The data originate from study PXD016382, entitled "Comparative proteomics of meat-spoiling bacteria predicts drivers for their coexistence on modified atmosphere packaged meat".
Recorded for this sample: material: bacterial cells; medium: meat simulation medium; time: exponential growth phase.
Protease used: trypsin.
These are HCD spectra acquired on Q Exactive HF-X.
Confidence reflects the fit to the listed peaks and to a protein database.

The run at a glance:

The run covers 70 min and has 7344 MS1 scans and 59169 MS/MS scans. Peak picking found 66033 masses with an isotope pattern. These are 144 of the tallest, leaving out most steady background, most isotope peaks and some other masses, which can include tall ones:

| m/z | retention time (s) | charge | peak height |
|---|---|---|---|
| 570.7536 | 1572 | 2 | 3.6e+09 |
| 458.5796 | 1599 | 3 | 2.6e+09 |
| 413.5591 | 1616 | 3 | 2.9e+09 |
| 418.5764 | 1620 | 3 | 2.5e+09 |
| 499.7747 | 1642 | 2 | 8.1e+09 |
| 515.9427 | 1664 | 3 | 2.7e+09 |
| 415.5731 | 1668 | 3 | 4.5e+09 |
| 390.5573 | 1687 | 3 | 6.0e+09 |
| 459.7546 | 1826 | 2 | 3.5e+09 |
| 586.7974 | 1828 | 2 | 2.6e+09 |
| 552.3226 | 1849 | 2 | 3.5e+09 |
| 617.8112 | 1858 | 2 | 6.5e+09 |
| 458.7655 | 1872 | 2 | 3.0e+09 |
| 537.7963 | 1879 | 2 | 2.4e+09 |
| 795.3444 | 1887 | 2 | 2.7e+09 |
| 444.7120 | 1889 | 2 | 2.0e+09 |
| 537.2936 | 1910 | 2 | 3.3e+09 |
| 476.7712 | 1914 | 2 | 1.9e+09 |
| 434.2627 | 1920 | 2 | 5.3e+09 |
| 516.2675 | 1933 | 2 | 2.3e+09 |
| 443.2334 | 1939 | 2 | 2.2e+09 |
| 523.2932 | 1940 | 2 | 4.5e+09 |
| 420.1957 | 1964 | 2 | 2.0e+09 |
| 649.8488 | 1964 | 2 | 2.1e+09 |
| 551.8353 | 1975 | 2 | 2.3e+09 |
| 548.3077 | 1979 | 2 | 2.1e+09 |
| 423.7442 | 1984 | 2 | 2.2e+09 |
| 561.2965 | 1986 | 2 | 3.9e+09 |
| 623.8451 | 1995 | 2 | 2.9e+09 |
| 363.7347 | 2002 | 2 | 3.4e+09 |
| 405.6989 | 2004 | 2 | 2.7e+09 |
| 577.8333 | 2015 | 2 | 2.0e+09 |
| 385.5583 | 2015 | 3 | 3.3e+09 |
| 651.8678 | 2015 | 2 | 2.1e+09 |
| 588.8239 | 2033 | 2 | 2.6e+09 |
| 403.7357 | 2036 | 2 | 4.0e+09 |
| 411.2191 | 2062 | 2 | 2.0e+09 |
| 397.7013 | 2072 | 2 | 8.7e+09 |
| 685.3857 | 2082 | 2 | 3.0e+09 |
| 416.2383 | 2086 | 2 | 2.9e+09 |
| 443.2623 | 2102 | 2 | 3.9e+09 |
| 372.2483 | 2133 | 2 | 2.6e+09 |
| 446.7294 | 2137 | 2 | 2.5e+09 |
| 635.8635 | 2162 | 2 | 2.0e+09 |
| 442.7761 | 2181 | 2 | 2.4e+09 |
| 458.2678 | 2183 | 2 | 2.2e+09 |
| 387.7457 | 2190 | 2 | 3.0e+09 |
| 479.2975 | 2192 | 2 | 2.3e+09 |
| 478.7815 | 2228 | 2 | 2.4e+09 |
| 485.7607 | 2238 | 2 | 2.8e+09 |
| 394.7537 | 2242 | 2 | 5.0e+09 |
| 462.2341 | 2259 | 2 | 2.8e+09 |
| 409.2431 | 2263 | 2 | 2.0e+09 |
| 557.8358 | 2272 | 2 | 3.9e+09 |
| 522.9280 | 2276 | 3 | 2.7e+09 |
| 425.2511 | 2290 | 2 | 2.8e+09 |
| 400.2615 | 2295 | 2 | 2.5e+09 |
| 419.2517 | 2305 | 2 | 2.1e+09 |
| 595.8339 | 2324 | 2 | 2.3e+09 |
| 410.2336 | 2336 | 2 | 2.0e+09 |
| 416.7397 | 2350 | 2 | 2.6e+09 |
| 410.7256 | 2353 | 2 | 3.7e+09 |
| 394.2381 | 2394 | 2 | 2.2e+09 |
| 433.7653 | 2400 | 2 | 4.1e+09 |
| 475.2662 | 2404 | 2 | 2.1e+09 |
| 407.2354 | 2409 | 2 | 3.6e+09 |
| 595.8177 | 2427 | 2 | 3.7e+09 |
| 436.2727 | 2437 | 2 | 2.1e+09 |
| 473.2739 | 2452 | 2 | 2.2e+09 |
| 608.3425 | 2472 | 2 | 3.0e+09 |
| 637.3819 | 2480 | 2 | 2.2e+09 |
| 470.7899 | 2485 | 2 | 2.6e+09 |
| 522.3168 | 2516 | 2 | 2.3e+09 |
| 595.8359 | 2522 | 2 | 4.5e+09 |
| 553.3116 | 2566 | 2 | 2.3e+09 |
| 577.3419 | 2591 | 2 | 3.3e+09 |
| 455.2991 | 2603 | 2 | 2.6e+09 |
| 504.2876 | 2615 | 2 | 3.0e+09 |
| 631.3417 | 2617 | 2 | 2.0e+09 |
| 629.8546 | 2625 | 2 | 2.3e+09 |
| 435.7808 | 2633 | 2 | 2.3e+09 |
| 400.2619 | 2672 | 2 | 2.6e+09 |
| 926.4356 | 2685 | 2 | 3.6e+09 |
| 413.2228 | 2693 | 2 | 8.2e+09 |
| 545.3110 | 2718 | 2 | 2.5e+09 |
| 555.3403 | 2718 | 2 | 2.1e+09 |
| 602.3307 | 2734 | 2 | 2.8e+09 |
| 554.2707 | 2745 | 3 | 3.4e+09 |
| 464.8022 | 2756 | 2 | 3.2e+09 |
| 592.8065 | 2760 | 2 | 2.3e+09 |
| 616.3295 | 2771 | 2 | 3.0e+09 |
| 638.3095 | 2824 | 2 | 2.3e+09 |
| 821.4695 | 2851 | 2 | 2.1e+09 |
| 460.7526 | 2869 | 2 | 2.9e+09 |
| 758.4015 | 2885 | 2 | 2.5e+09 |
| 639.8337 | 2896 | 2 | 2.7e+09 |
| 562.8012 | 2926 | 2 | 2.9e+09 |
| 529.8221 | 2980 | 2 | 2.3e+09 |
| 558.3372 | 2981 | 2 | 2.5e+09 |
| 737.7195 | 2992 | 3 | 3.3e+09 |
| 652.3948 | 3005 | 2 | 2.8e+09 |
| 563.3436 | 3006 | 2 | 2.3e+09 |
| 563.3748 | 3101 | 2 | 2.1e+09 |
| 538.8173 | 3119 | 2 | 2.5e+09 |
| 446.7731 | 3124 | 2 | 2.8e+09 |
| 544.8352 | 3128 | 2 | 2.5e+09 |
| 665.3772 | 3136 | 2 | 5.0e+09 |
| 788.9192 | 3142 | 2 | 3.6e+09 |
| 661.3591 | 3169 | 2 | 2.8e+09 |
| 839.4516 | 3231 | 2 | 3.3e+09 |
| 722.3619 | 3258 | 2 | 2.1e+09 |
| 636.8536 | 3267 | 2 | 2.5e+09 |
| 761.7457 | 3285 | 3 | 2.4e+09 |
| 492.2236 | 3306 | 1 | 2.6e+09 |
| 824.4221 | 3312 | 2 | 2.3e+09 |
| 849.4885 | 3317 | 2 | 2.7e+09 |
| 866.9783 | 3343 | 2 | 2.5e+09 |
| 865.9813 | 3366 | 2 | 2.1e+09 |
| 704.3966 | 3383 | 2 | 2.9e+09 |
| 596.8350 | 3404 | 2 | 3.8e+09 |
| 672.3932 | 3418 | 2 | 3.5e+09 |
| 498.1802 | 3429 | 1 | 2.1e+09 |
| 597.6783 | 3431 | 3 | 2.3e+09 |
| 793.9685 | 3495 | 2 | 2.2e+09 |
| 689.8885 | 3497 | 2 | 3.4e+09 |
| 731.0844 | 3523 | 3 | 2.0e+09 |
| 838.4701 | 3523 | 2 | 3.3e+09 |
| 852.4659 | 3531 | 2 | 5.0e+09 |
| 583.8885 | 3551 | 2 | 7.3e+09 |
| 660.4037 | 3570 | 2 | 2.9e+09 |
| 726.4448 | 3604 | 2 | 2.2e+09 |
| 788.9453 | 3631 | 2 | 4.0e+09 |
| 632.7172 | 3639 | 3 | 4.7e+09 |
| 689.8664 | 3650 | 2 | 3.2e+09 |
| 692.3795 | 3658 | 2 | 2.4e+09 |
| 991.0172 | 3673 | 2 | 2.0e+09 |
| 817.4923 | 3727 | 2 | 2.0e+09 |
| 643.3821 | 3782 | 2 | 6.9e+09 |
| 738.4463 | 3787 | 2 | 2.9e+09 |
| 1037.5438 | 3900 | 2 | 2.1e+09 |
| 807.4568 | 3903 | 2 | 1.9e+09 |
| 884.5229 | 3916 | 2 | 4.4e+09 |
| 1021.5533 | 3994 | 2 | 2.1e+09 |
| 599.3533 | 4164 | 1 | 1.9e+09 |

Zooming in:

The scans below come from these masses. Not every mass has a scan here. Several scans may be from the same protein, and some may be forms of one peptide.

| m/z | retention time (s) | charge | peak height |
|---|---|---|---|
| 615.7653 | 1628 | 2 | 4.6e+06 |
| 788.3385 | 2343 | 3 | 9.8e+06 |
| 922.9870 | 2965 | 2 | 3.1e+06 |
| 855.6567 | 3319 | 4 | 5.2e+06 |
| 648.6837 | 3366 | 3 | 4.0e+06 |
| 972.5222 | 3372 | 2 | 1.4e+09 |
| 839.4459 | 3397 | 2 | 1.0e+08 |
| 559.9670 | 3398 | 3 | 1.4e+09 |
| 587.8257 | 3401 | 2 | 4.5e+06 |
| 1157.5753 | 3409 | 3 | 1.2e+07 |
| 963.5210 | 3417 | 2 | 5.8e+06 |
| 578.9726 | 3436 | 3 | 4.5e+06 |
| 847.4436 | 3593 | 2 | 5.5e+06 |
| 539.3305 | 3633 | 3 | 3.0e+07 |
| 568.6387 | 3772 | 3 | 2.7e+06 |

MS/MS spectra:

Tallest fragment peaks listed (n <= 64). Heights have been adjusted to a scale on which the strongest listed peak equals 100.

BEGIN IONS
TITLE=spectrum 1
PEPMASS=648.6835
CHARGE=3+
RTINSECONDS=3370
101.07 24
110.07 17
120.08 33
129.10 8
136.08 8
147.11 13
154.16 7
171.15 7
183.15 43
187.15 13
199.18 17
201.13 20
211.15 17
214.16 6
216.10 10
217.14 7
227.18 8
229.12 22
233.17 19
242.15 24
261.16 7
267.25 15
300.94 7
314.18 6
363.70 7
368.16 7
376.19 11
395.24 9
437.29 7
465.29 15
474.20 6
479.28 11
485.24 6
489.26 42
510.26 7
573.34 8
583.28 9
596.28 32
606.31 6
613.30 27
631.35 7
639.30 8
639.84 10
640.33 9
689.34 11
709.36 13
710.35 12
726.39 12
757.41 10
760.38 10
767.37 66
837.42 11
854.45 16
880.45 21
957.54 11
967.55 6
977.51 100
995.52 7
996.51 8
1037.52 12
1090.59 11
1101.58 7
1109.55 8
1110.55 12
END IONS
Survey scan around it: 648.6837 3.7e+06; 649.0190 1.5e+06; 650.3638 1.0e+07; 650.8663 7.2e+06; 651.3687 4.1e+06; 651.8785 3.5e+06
What each peak is: 147.11 = y1 | 395.24 = y3 | 510.26 = y4 | 639.30 = y5 | 710.35 = y6 | 767.37 = y7 | 880.45 = y8 | 977.51 = y9 | 489.26 = y9²⁺ | 1090.59 = y10 | 229.12 = b2 | 485.24 = b5 | 613.30 = b7 | 726.39 = b8 | 854.45 = b9 | 129.10 = y1-H2O | 757.41 = y15-NH3²⁺ | 596.28 = b7-NH3 | 709.36 = b8-NH3 | 837.42 = b9-NH3 | 201.13 = a2 | 183.15 = internal LP-CO | 211.15 = internal LP | 214.16 = internal IQ-CO | 242.15 = internal IQ | 583.28 = internal PIGAED | 101.07 = imm Q | 120.08 = imm F
Best hit: LDANAGAIQLPIGAEDTFK (0.99)

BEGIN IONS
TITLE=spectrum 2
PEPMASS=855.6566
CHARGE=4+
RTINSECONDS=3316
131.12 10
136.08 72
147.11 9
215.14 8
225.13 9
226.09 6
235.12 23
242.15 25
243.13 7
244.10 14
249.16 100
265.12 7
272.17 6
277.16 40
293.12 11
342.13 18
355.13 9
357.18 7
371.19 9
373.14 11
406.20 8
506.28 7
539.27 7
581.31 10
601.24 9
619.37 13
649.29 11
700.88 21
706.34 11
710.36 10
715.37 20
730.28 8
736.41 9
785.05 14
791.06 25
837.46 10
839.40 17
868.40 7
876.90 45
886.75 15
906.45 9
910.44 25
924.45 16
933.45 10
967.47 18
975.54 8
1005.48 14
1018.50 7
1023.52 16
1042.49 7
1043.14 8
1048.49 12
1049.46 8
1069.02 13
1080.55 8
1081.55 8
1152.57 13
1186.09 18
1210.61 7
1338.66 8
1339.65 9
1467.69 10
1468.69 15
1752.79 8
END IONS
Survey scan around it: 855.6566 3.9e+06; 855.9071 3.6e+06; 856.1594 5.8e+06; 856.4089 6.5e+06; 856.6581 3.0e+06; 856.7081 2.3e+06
What each peak is: 147.11 = y1 | 581.31 = y4 | 710.36 = y5 | 839.40 = y6 | 910.44 = y7 | 1023.52 = y8 | 1152.57 = y9 | 706.34 = y11²⁺ | 1752.79 = y14 | 876.90 = y14²⁺ | 933.45 = y15²⁺ | 1018.50 = y17²⁺ | 1069.02 = y18²⁺ | 1186.09 = y20²⁺ | 791.06 = y20³⁺ | 886.75 = y23³⁺ | 924.45 = y24³⁺ | 967.47 = y25³⁺ | 1005.48 = y26³⁺ | 1048.49 = y27³⁺ | 277.16 = b2 | 406.20 = b3 | 649.29 = b5 | 1049.46 = b9 | 249.16 = a2 | 226.09 = internal EN-H2O | 235.12 = internal PH | 244.10 = internal EN | 265.12 = internal YE-CO | 293.12 = internal YE | 342.13 = internal PED | 355.13 = internal ENE-H2O | 357.18 = internal NEL | 373.14 = internal ENE | 506.28 = internal PHTVA | 601.24 = internal PEDMQ | 619.37 = internal PHTVAI | 730.28 = internal PEDMQE | 136.08 = imm Y
Best hit: LYENELGDDPHTVAIPEDMQELAEEYRDK (0.99)

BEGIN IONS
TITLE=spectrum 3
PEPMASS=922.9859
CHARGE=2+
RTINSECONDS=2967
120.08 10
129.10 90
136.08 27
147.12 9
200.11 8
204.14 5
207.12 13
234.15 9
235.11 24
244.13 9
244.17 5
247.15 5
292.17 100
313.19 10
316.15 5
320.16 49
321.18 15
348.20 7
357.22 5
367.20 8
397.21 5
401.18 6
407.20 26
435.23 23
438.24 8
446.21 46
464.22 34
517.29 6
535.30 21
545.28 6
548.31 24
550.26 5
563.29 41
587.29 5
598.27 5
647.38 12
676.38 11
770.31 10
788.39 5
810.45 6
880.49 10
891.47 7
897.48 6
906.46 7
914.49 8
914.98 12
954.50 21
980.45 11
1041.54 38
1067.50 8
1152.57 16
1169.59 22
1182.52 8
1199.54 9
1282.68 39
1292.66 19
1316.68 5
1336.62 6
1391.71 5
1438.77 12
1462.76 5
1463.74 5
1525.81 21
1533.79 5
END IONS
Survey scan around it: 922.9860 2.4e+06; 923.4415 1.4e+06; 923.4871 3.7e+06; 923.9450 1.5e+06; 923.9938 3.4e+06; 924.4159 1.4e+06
What each peak is: 147.12 = y1 | 234.15 = y2 | 321.18 = y3 | 435.23 = y4 | 548.31 = y5 | 647.38 = y6 | 810.45 = y7 | 897.48 = y8 | 954.50 = y9 | 1041.54 = y10 | 1169.59 = y11 | 1282.68 = y12 | 1438.77 = y14 | 1525.81 = y15 | 320.16 = b2 | 407.20 = b3 | 464.22 = b4 | 563.29 = b5 | 676.38 = b6 | 891.47 = b8 | 1152.57 = y11-NH3 | 446.21 = b4-H2O | 545.28 = b5-H2O | 129.10 = a1 | 292.17 = a2 | 535.30 = a5 | 244.13 = internal SGV | 357.22 = internal SGVL | 136.08 = imm Y
Best hit: (cam)-VYSGVLQSGSYVLNSSK (0.70) or another sequence or form (0.30)

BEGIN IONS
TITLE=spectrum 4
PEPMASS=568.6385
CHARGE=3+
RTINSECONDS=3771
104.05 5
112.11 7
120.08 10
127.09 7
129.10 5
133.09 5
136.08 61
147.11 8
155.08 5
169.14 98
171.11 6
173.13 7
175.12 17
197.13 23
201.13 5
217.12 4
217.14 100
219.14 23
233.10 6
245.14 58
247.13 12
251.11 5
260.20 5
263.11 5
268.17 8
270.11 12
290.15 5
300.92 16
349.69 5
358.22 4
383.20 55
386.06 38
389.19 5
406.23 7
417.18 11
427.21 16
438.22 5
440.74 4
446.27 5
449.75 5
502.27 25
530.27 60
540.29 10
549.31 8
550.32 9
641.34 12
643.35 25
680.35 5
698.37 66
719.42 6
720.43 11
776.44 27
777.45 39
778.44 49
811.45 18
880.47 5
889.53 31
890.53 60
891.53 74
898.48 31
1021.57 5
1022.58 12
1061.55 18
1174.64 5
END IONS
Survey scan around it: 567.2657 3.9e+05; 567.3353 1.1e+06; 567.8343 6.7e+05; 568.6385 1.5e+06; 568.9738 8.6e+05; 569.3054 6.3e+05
What each peak is: 175.12 = y1 | 290.15 = y2 | 427.21 = y3 | 540.29 = y4 | 641.34 = y5 | 698.37 = y6 | 349.69 = y6²⁺ | 811.45 = y7 | 406.23 = y7²⁺ | 898.48 = y8 | 449.75 = y8²⁺ | 1061.55 = y9 | 1174.64 = y10 | 197.13 = b2 | 268.17 = b3 | 383.20 = b4 | 530.27 = b5 | 643.35 = b6 | 880.47 = y8-H2O | 440.74 = y8-H2O²⁺ | 112.11 = a1 | 169.14 = a2 | 502.27 = a5 | 171.11 = internal LG | 173.13 = internal SL-CO | 201.13 = internal SL | 233.10 = internal YS-H2O | 251.11 = internal YS | 263.11 = internal DF | 120.08 = imm F | 136.08 = imm Y
Best hit: (+26)-IGADFLYSLGTLHDR (0.90)

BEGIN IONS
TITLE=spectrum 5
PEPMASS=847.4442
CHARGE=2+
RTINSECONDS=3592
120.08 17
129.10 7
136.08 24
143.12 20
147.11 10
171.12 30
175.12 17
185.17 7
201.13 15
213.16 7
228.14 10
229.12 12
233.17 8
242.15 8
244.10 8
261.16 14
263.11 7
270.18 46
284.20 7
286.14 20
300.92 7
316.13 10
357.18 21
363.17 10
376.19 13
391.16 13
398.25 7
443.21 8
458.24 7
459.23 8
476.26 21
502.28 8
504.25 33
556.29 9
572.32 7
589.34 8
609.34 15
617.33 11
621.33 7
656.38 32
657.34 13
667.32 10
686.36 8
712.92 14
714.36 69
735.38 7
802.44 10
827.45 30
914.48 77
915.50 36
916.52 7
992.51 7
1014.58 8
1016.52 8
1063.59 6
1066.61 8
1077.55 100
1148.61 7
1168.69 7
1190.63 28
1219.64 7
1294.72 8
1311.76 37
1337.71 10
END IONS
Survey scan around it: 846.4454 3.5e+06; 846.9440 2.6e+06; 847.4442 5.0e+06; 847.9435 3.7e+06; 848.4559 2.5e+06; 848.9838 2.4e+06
What each peak is: 175.12 = y1 | 443.21 = y3 | 556.29 = y4 | 657.34 = y5 | 714.36 = y6 | 827.45 = y7 | 914.48 = y8 | 1077.55 = y9 | 1190.63 = y10 | 1337.71 = y11 | 171.12 = b2 | 242.15 = b3 | 357.18 = b4 | 504.25 = b5 | 617.33 = b6 | 143.12 = a2 | 476.26 = a5 | 589.34 = a6 | 201.13 = internal SL | 233.17 = internal FL-CO | 244.10 = internal GAD | 261.16 = internal FL | 263.11 = internal DF | 376.19 = internal DFL | 391.16 = internal GADF | 120.08 = imm F | 136.08 = imm Y
Best hit: IGADFLYSLGTLH(ox)DR (0.75) or another sequence or form (0.25)

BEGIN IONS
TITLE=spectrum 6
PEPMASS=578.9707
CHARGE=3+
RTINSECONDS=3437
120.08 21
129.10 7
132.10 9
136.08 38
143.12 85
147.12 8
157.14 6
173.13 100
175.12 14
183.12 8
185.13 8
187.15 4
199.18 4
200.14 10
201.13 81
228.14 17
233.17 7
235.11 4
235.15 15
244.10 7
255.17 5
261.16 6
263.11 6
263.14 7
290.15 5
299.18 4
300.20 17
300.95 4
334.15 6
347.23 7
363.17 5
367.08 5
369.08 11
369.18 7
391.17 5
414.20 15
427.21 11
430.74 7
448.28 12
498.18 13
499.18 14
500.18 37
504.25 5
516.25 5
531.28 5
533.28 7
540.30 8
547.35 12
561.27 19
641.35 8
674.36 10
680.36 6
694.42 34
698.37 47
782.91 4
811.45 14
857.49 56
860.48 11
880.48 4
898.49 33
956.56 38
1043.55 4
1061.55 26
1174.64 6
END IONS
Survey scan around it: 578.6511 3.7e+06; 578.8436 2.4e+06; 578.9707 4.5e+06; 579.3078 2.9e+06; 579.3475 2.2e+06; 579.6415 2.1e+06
Compared with scan 4, the neutral mass is about 31.00 Da heavier. Recurring here: scan 4's y3, y4, y5, y6, y7, y8, y9 and y10. Moved by the same mass: scan 4's b4 to 414.20, b5 to 561.27, b6 to 674.36.
What each peak is: 175.12 = y1 | 290.15 = y2 | 427.21 = y3 | 540.30 = y4 | 641.35 = y5 | 698.37 = y6 | 811.45 = y7 | 898.49 = y8 | 1061.55 = y9 | 531.28 = y9²⁺ | 1174.64 = y10 | 782.91 = y14²⁺ | 228.14 = b2 | 299.18 = b3 | 414.20 = b4 | 561.27 = b5 | 674.36 = b6 | 680.36 = y6-H2O | 880.48 = y8-H2O | 143.12 = a1 | 200.14 = a2 | 533.28 = a5 | 244.10 = internal GAD | 334.15 = internal ADF | 391.17 = internal GADF | 120.08 = imm F | 136.08 = imm Y
Best hit: (cam)-IGADFLYSLGTLHDR (0.75) or another sequence or form (0.25)

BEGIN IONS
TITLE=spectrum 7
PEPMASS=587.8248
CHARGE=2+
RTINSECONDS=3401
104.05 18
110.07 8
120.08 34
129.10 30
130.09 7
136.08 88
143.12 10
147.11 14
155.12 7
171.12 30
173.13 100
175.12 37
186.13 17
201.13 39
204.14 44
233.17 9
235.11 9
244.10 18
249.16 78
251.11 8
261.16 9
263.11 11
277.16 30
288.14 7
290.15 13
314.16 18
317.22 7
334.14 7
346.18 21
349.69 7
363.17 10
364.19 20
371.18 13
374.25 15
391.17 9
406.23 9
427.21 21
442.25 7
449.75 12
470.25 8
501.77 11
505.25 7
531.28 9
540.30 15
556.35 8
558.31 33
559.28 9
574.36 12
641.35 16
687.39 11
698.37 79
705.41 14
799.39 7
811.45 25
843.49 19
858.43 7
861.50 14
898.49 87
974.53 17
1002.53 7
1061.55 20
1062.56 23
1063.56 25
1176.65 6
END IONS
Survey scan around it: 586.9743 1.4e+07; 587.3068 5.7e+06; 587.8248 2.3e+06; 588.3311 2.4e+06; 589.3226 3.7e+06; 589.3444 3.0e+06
Relative to scan 4, this peptide measures about 529.26 Da lighter. The peaks in common include that scan's y5, y6, y6²⁺, y7, y7²⁺, y8, y8²⁺ and y9.
What each peak is: 175.12 = y1 | 290.15 = y2 | 427.21 = y3 | 540.30 = y4 | 641.35 = y5 | 698.37 = y6 | 349.69 = y6²⁺ | 811.45 = y7 | 406.23 = y7²⁺ | 898.49 = y8 | 449.75 = y8²⁺ | 1061.55 = y9 | 531.28 = y9²⁺ | 277.16 = b2 | 364.19 = b3 | 346.18 = b3-H2O | 249.16 = a2 | 143.12 = internal LG-CO | 171.12 = internal LG | 173.13 = internal SL-CO | 201.13 = internal SL | 251.11 = internal YS | 110.07 = imm H | 136.08 = imm Y | 1062.56 = y9+i | 1063.56 = y9+2i
Best hit: LYSLGTLHDR (0.99)

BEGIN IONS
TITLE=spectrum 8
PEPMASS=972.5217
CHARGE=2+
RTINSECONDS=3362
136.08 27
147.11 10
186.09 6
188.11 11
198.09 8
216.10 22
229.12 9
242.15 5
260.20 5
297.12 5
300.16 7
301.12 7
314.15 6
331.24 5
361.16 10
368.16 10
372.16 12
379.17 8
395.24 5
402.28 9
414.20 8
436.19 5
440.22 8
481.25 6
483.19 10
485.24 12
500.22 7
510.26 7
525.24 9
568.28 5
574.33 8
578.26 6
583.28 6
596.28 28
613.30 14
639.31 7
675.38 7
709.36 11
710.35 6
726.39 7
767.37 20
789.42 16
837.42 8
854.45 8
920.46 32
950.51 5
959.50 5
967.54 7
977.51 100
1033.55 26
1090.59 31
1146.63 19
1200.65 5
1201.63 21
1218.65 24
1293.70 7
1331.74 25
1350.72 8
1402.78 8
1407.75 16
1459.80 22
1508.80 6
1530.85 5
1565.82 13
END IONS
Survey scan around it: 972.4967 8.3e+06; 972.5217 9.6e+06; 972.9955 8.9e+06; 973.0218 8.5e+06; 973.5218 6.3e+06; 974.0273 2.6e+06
The same neutral mass as scan 1, in a different charge state and at about the same time. The peaks in common include scan 1's y1, y3, y4, y5, y6, y7, y9 and y10.
What each peak is: 147.11 = y1 | 395.24 = y3 | 510.26 = y4 | 639.31 = y5 | 710.35 = y6 | 767.37 = y7 | 977.51 = y9 | 1090.59 = y10 | 1218.65 = y11 | 1331.74 = y12 | 1402.78 = y13 | 1459.80 = y14 | 1530.85 = y15 | 229.12 = b2 | 300.16 = b3 | 414.20 = b4 | 485.24 = b5 | 613.30 = b7 | 726.39 = b8 | 854.45 = b9 | 967.54 = b10 | 959.50 = y9-H2O | 1200.65 = y11-H2O | 1201.63 = y11-NH3 | 525.24 = b6-NH3 | 596.28 = b7-NH3 | 709.36 = b8-NH3 | 837.42 = b9-NH3 | 950.51 = b10-NH3 | 186.09 = internal AN | 242.15 = internal IQ | 301.12 = internal DAN | 314.15 = internal ANAG | 372.16 = internal DANA | 583.28 = internal PIGAED
Best hit: LDANAGAIQLPIGAEDTFK (0.99)

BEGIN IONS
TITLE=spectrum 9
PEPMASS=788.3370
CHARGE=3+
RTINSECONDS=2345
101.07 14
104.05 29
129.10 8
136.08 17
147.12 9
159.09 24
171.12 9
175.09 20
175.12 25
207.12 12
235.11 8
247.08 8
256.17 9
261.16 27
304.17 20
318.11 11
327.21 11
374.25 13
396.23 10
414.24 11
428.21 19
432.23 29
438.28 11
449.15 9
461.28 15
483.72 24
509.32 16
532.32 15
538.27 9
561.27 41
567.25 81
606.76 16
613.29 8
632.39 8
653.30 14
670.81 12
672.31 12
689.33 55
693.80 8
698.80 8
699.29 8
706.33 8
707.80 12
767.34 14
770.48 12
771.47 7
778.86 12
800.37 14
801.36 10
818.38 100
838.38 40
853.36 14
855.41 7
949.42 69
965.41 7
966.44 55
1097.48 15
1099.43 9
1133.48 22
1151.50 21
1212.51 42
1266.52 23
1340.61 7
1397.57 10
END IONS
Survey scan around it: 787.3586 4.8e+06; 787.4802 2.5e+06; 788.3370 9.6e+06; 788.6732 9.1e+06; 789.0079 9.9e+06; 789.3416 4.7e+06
What each peak is: 175.12 = y1 | 304.17 = y2 | 432.23 = y3 | 561.27 = y4 | 689.33 = y5 | 818.38 = y6 | 965.41 = y7 | 1151.50 = y8 | 1266.52 = y9 | 1397.57 = y10 | 699.29 = y10²⁺ | 171.12 = b2 | 538.27 = b5 | 653.30 = b6 | 767.34 = b8 | 838.38 = b9 | 966.44 = b10 | 483.72 = b10²⁺ | 1097.48 = b11 | 1212.51 = b12 | 606.76 = b12²⁺ | 672.31 = y5-NH3 | 800.37 = y6-H2O | 801.36 = y6-NH3 | 1133.48 = y8-H2O | 567.25 = y8-H2O²⁺ | 949.42 = b10-NH3 | 247.08 = internal MD | 449.15 = internal DWM(ox) | 101.07 = imm Q | 104.05 = imm M | 159.09 = imm W
Best hit: IGETHDGGAQMDWM(ox)EQEQER (0.75) or IGETHDGGAQMDW(ox)MEQEQER (0.25)

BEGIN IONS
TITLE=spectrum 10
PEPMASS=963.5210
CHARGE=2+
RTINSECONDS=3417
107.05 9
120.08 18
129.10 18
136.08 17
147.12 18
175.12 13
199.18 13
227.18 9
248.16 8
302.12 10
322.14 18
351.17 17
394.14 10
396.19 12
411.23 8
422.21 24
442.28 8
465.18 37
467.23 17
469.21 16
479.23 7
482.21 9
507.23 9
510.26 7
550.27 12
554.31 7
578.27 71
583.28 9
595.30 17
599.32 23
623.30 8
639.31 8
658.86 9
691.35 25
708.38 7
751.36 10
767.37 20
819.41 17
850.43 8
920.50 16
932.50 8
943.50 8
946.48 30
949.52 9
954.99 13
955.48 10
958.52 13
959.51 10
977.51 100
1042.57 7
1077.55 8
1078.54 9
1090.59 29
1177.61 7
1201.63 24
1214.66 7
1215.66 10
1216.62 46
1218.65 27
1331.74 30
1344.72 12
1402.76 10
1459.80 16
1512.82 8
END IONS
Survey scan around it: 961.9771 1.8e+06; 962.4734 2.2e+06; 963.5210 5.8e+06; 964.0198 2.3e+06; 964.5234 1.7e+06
Against scan 1, the neutral mass is about 18.00 Da lighter. The peaks in common include scan 1's y1, y4, y5, y7, y9 and y10. Shifted by that mass: scan 1's b5 to 467.23, b7 to 595.30, b8 to 708.38.
What each peak is: 147.12 = y1 | 510.26 = y4 | 639.31 = y5 | 767.37 = y7 | 977.51 = y9 | 1090.59 = y10 | 1218.65 = y11 | 1331.74 = y12 | 1459.80 = y14 | 396.19 = b4 | 467.23 = b5 | 595.30 = b7 | 708.38 = b8 | 949.52 = b10 | 129.10 = y1-H2O | 959.51 = y9-H2O | 1201.63 = y11-NH3 | 1512.82 = y15-H2O | 507.23 = b6-NH3 | 578.27 = b7-NH3 | 691.35 = b8-NH3 | 819.41 = b9-NH3 | 932.50 = b10-NH3 | 954.99 = prec-NH3²⁺ | 583.28 = internal PIGAED | 120.08 = imm F
Best hit: LD(-h2o)ANAGAIQLPIGAEDTFK (0.80) or another sequence or form (0.20)

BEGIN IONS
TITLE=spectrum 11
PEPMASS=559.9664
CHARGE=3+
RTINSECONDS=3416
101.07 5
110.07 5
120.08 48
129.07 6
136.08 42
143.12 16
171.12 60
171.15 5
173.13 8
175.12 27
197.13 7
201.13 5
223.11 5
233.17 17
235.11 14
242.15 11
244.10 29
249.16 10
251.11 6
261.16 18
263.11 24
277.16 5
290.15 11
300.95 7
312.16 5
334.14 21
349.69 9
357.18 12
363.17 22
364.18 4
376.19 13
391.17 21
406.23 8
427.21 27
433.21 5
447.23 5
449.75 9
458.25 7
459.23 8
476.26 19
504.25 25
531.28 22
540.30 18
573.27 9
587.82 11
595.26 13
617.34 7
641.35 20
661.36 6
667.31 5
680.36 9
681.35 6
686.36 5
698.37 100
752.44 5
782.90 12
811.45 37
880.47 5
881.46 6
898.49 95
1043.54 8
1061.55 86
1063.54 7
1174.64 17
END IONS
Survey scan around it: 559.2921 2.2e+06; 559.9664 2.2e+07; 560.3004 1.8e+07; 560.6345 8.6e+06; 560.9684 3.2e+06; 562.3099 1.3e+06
Against scan 4, the neutral mass is about 26.02 Da lighter. Shared peaks include scan 4's y6, y6²⁺, y7, y7²⁺, y8, y8²⁺, y9 and y10. Moved by the same mass: that scan's b2 to 171.12, b3 to 242.15, b4 to 357.18, b5 to 504.25, b6 to 617.34.
What each peak is: 175.12 = y1 | 290.15 = y2 | 427.21 = y3 | 540.30 = y4 | 641.35 = y5 | 698.37 = y6 | 349.69 = y6²⁺ | 811.45 = y7 | 406.23 = y7²⁺ | 898.49 = y8 | 449.75 = y8²⁺ | 1061.55 = y9 | 531.28 = y9²⁺ | 1174.64 = y10 | 587.82 = y10²⁺ | 661.36 = y11²⁺ | 782.90 = y14²⁺ | 171.12 = b2 | 242.15 = b3 | 357.18 = b4 | 504.25 = b5 | 617.34 = b6 | 680.36 = y6-H2O | 880.47 = y8-H2O | 881.46 = y8-NH3 | 1043.54 = y9-H2O | 143.12 = a2 | 476.26 = a5 | 101.07 = internal GA-CO | 129.07 = internal GA | 173.13 = internal SL-CO | 201.13 = internal SL | 223.11 = internal YS-CO | 233.17 = internal FL-CO | 235.11 = internal DF-CO | 244.10 = internal GAD | 249.16 = internal LY-CO | 251.11 = internal YS | 261.16 = internal FL | 263.11 = internal DF | 277.16 = internal LY | 334.14 = internal ADF | 376.19 = internal DFL | 391.17 = internal GADF | 447.23 = internal ADFL | 110.07 = imm H | 120.08 = imm F | 136.08 = imm Y
Best hit: IGADFLYSLGTLHDR (0.99)

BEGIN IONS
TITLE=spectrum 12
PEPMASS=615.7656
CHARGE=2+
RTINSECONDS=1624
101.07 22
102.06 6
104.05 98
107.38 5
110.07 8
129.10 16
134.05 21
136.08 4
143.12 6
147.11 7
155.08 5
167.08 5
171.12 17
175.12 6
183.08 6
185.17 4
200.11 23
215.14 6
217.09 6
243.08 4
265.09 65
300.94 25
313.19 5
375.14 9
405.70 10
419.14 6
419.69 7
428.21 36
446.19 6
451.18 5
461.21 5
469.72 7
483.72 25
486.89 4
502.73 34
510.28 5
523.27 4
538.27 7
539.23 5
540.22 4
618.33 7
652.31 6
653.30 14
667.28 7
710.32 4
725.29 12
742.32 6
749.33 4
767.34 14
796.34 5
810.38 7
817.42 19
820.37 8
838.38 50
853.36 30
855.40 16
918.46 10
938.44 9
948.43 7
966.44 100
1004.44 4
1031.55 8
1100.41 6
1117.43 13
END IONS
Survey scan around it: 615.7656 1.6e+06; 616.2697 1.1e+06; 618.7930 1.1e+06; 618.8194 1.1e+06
What each peak is: 134.05 = y1 | 265.09 = y2 | 1117.43 = y11 | 171.12 = b2 | 538.27 = b5 | 653.30 = b6 | 710.32 = b7 | 767.34 = b8 | 838.38 = b9 | 419.69 = b9²⁺ | 966.44 = b10 | 483.72 = b10²⁺ | 375.14 = y3-H2O | 1100.41 = y11-NH3 | 749.33 = b8-H2O | 820.37 = b9-H2O | 948.43 = b10-H2O | 143.12 = a2 | 510.28 = a5 | 810.38 = a9 | 938.44 = a10 | 200.11 = internal AQ | 101.07 = imm Q | 102.06 = imm E | 104.05 = imm M | 110.07 = imm H
Best hit: IGETHDGGAQMD (0.99)

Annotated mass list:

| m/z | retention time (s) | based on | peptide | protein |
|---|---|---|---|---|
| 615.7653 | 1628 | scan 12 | IGETHDGGAQMD | fusA |
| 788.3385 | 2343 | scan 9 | IGETHDGGAQMDWM(ox)EQEQER (site uncertain) | fusA |
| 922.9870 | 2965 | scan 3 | (cam)-VYSGVLQSGSYVLNSSK (uncertain) | fusA, if the peptide is right |
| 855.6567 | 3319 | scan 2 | LYENELGDDPHTVAIPEDMQELAEEYRDK | fusA |
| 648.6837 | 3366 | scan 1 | LDANAGAIQLPIGAEDTFK | fusA |
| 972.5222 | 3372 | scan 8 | LDANAGAIQLPIGAEDTFK | fusA |
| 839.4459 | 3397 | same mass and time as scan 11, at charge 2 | IGADFLYSLGTLHDR | fusA |
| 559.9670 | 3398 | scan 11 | IGADFLYSLGTLHDR | fusA |
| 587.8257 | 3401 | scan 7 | LYSLGTLHDR | fusA |
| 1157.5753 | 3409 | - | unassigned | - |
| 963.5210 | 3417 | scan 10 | LD(-h2o)ANAGAIQLPIGAEDTFK (uncertain) | fusA, if the peptide is right |
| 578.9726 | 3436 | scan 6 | (cam)-IGADFLYSLGTLHDR (uncertain) | fusA, if the peptide is right |
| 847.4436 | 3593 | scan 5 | IGADFLYSLGTLH(ox)DR (uncertain) | fusA, if the peptide is right |
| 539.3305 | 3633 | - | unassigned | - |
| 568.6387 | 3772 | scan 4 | (+26)-IGADFLYSLGTLHDR | fusA |

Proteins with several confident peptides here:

- Scans 1, 2, 4, 7, 8, 9, 11 and 12: 6 peptides of Elongation factor G (fusA, A0A1D2JVD7). These scans cover residues 40-59, 140-173 and 185-213 of its 691 residues. Scans 3, 5, 6 and 10 may belong here too.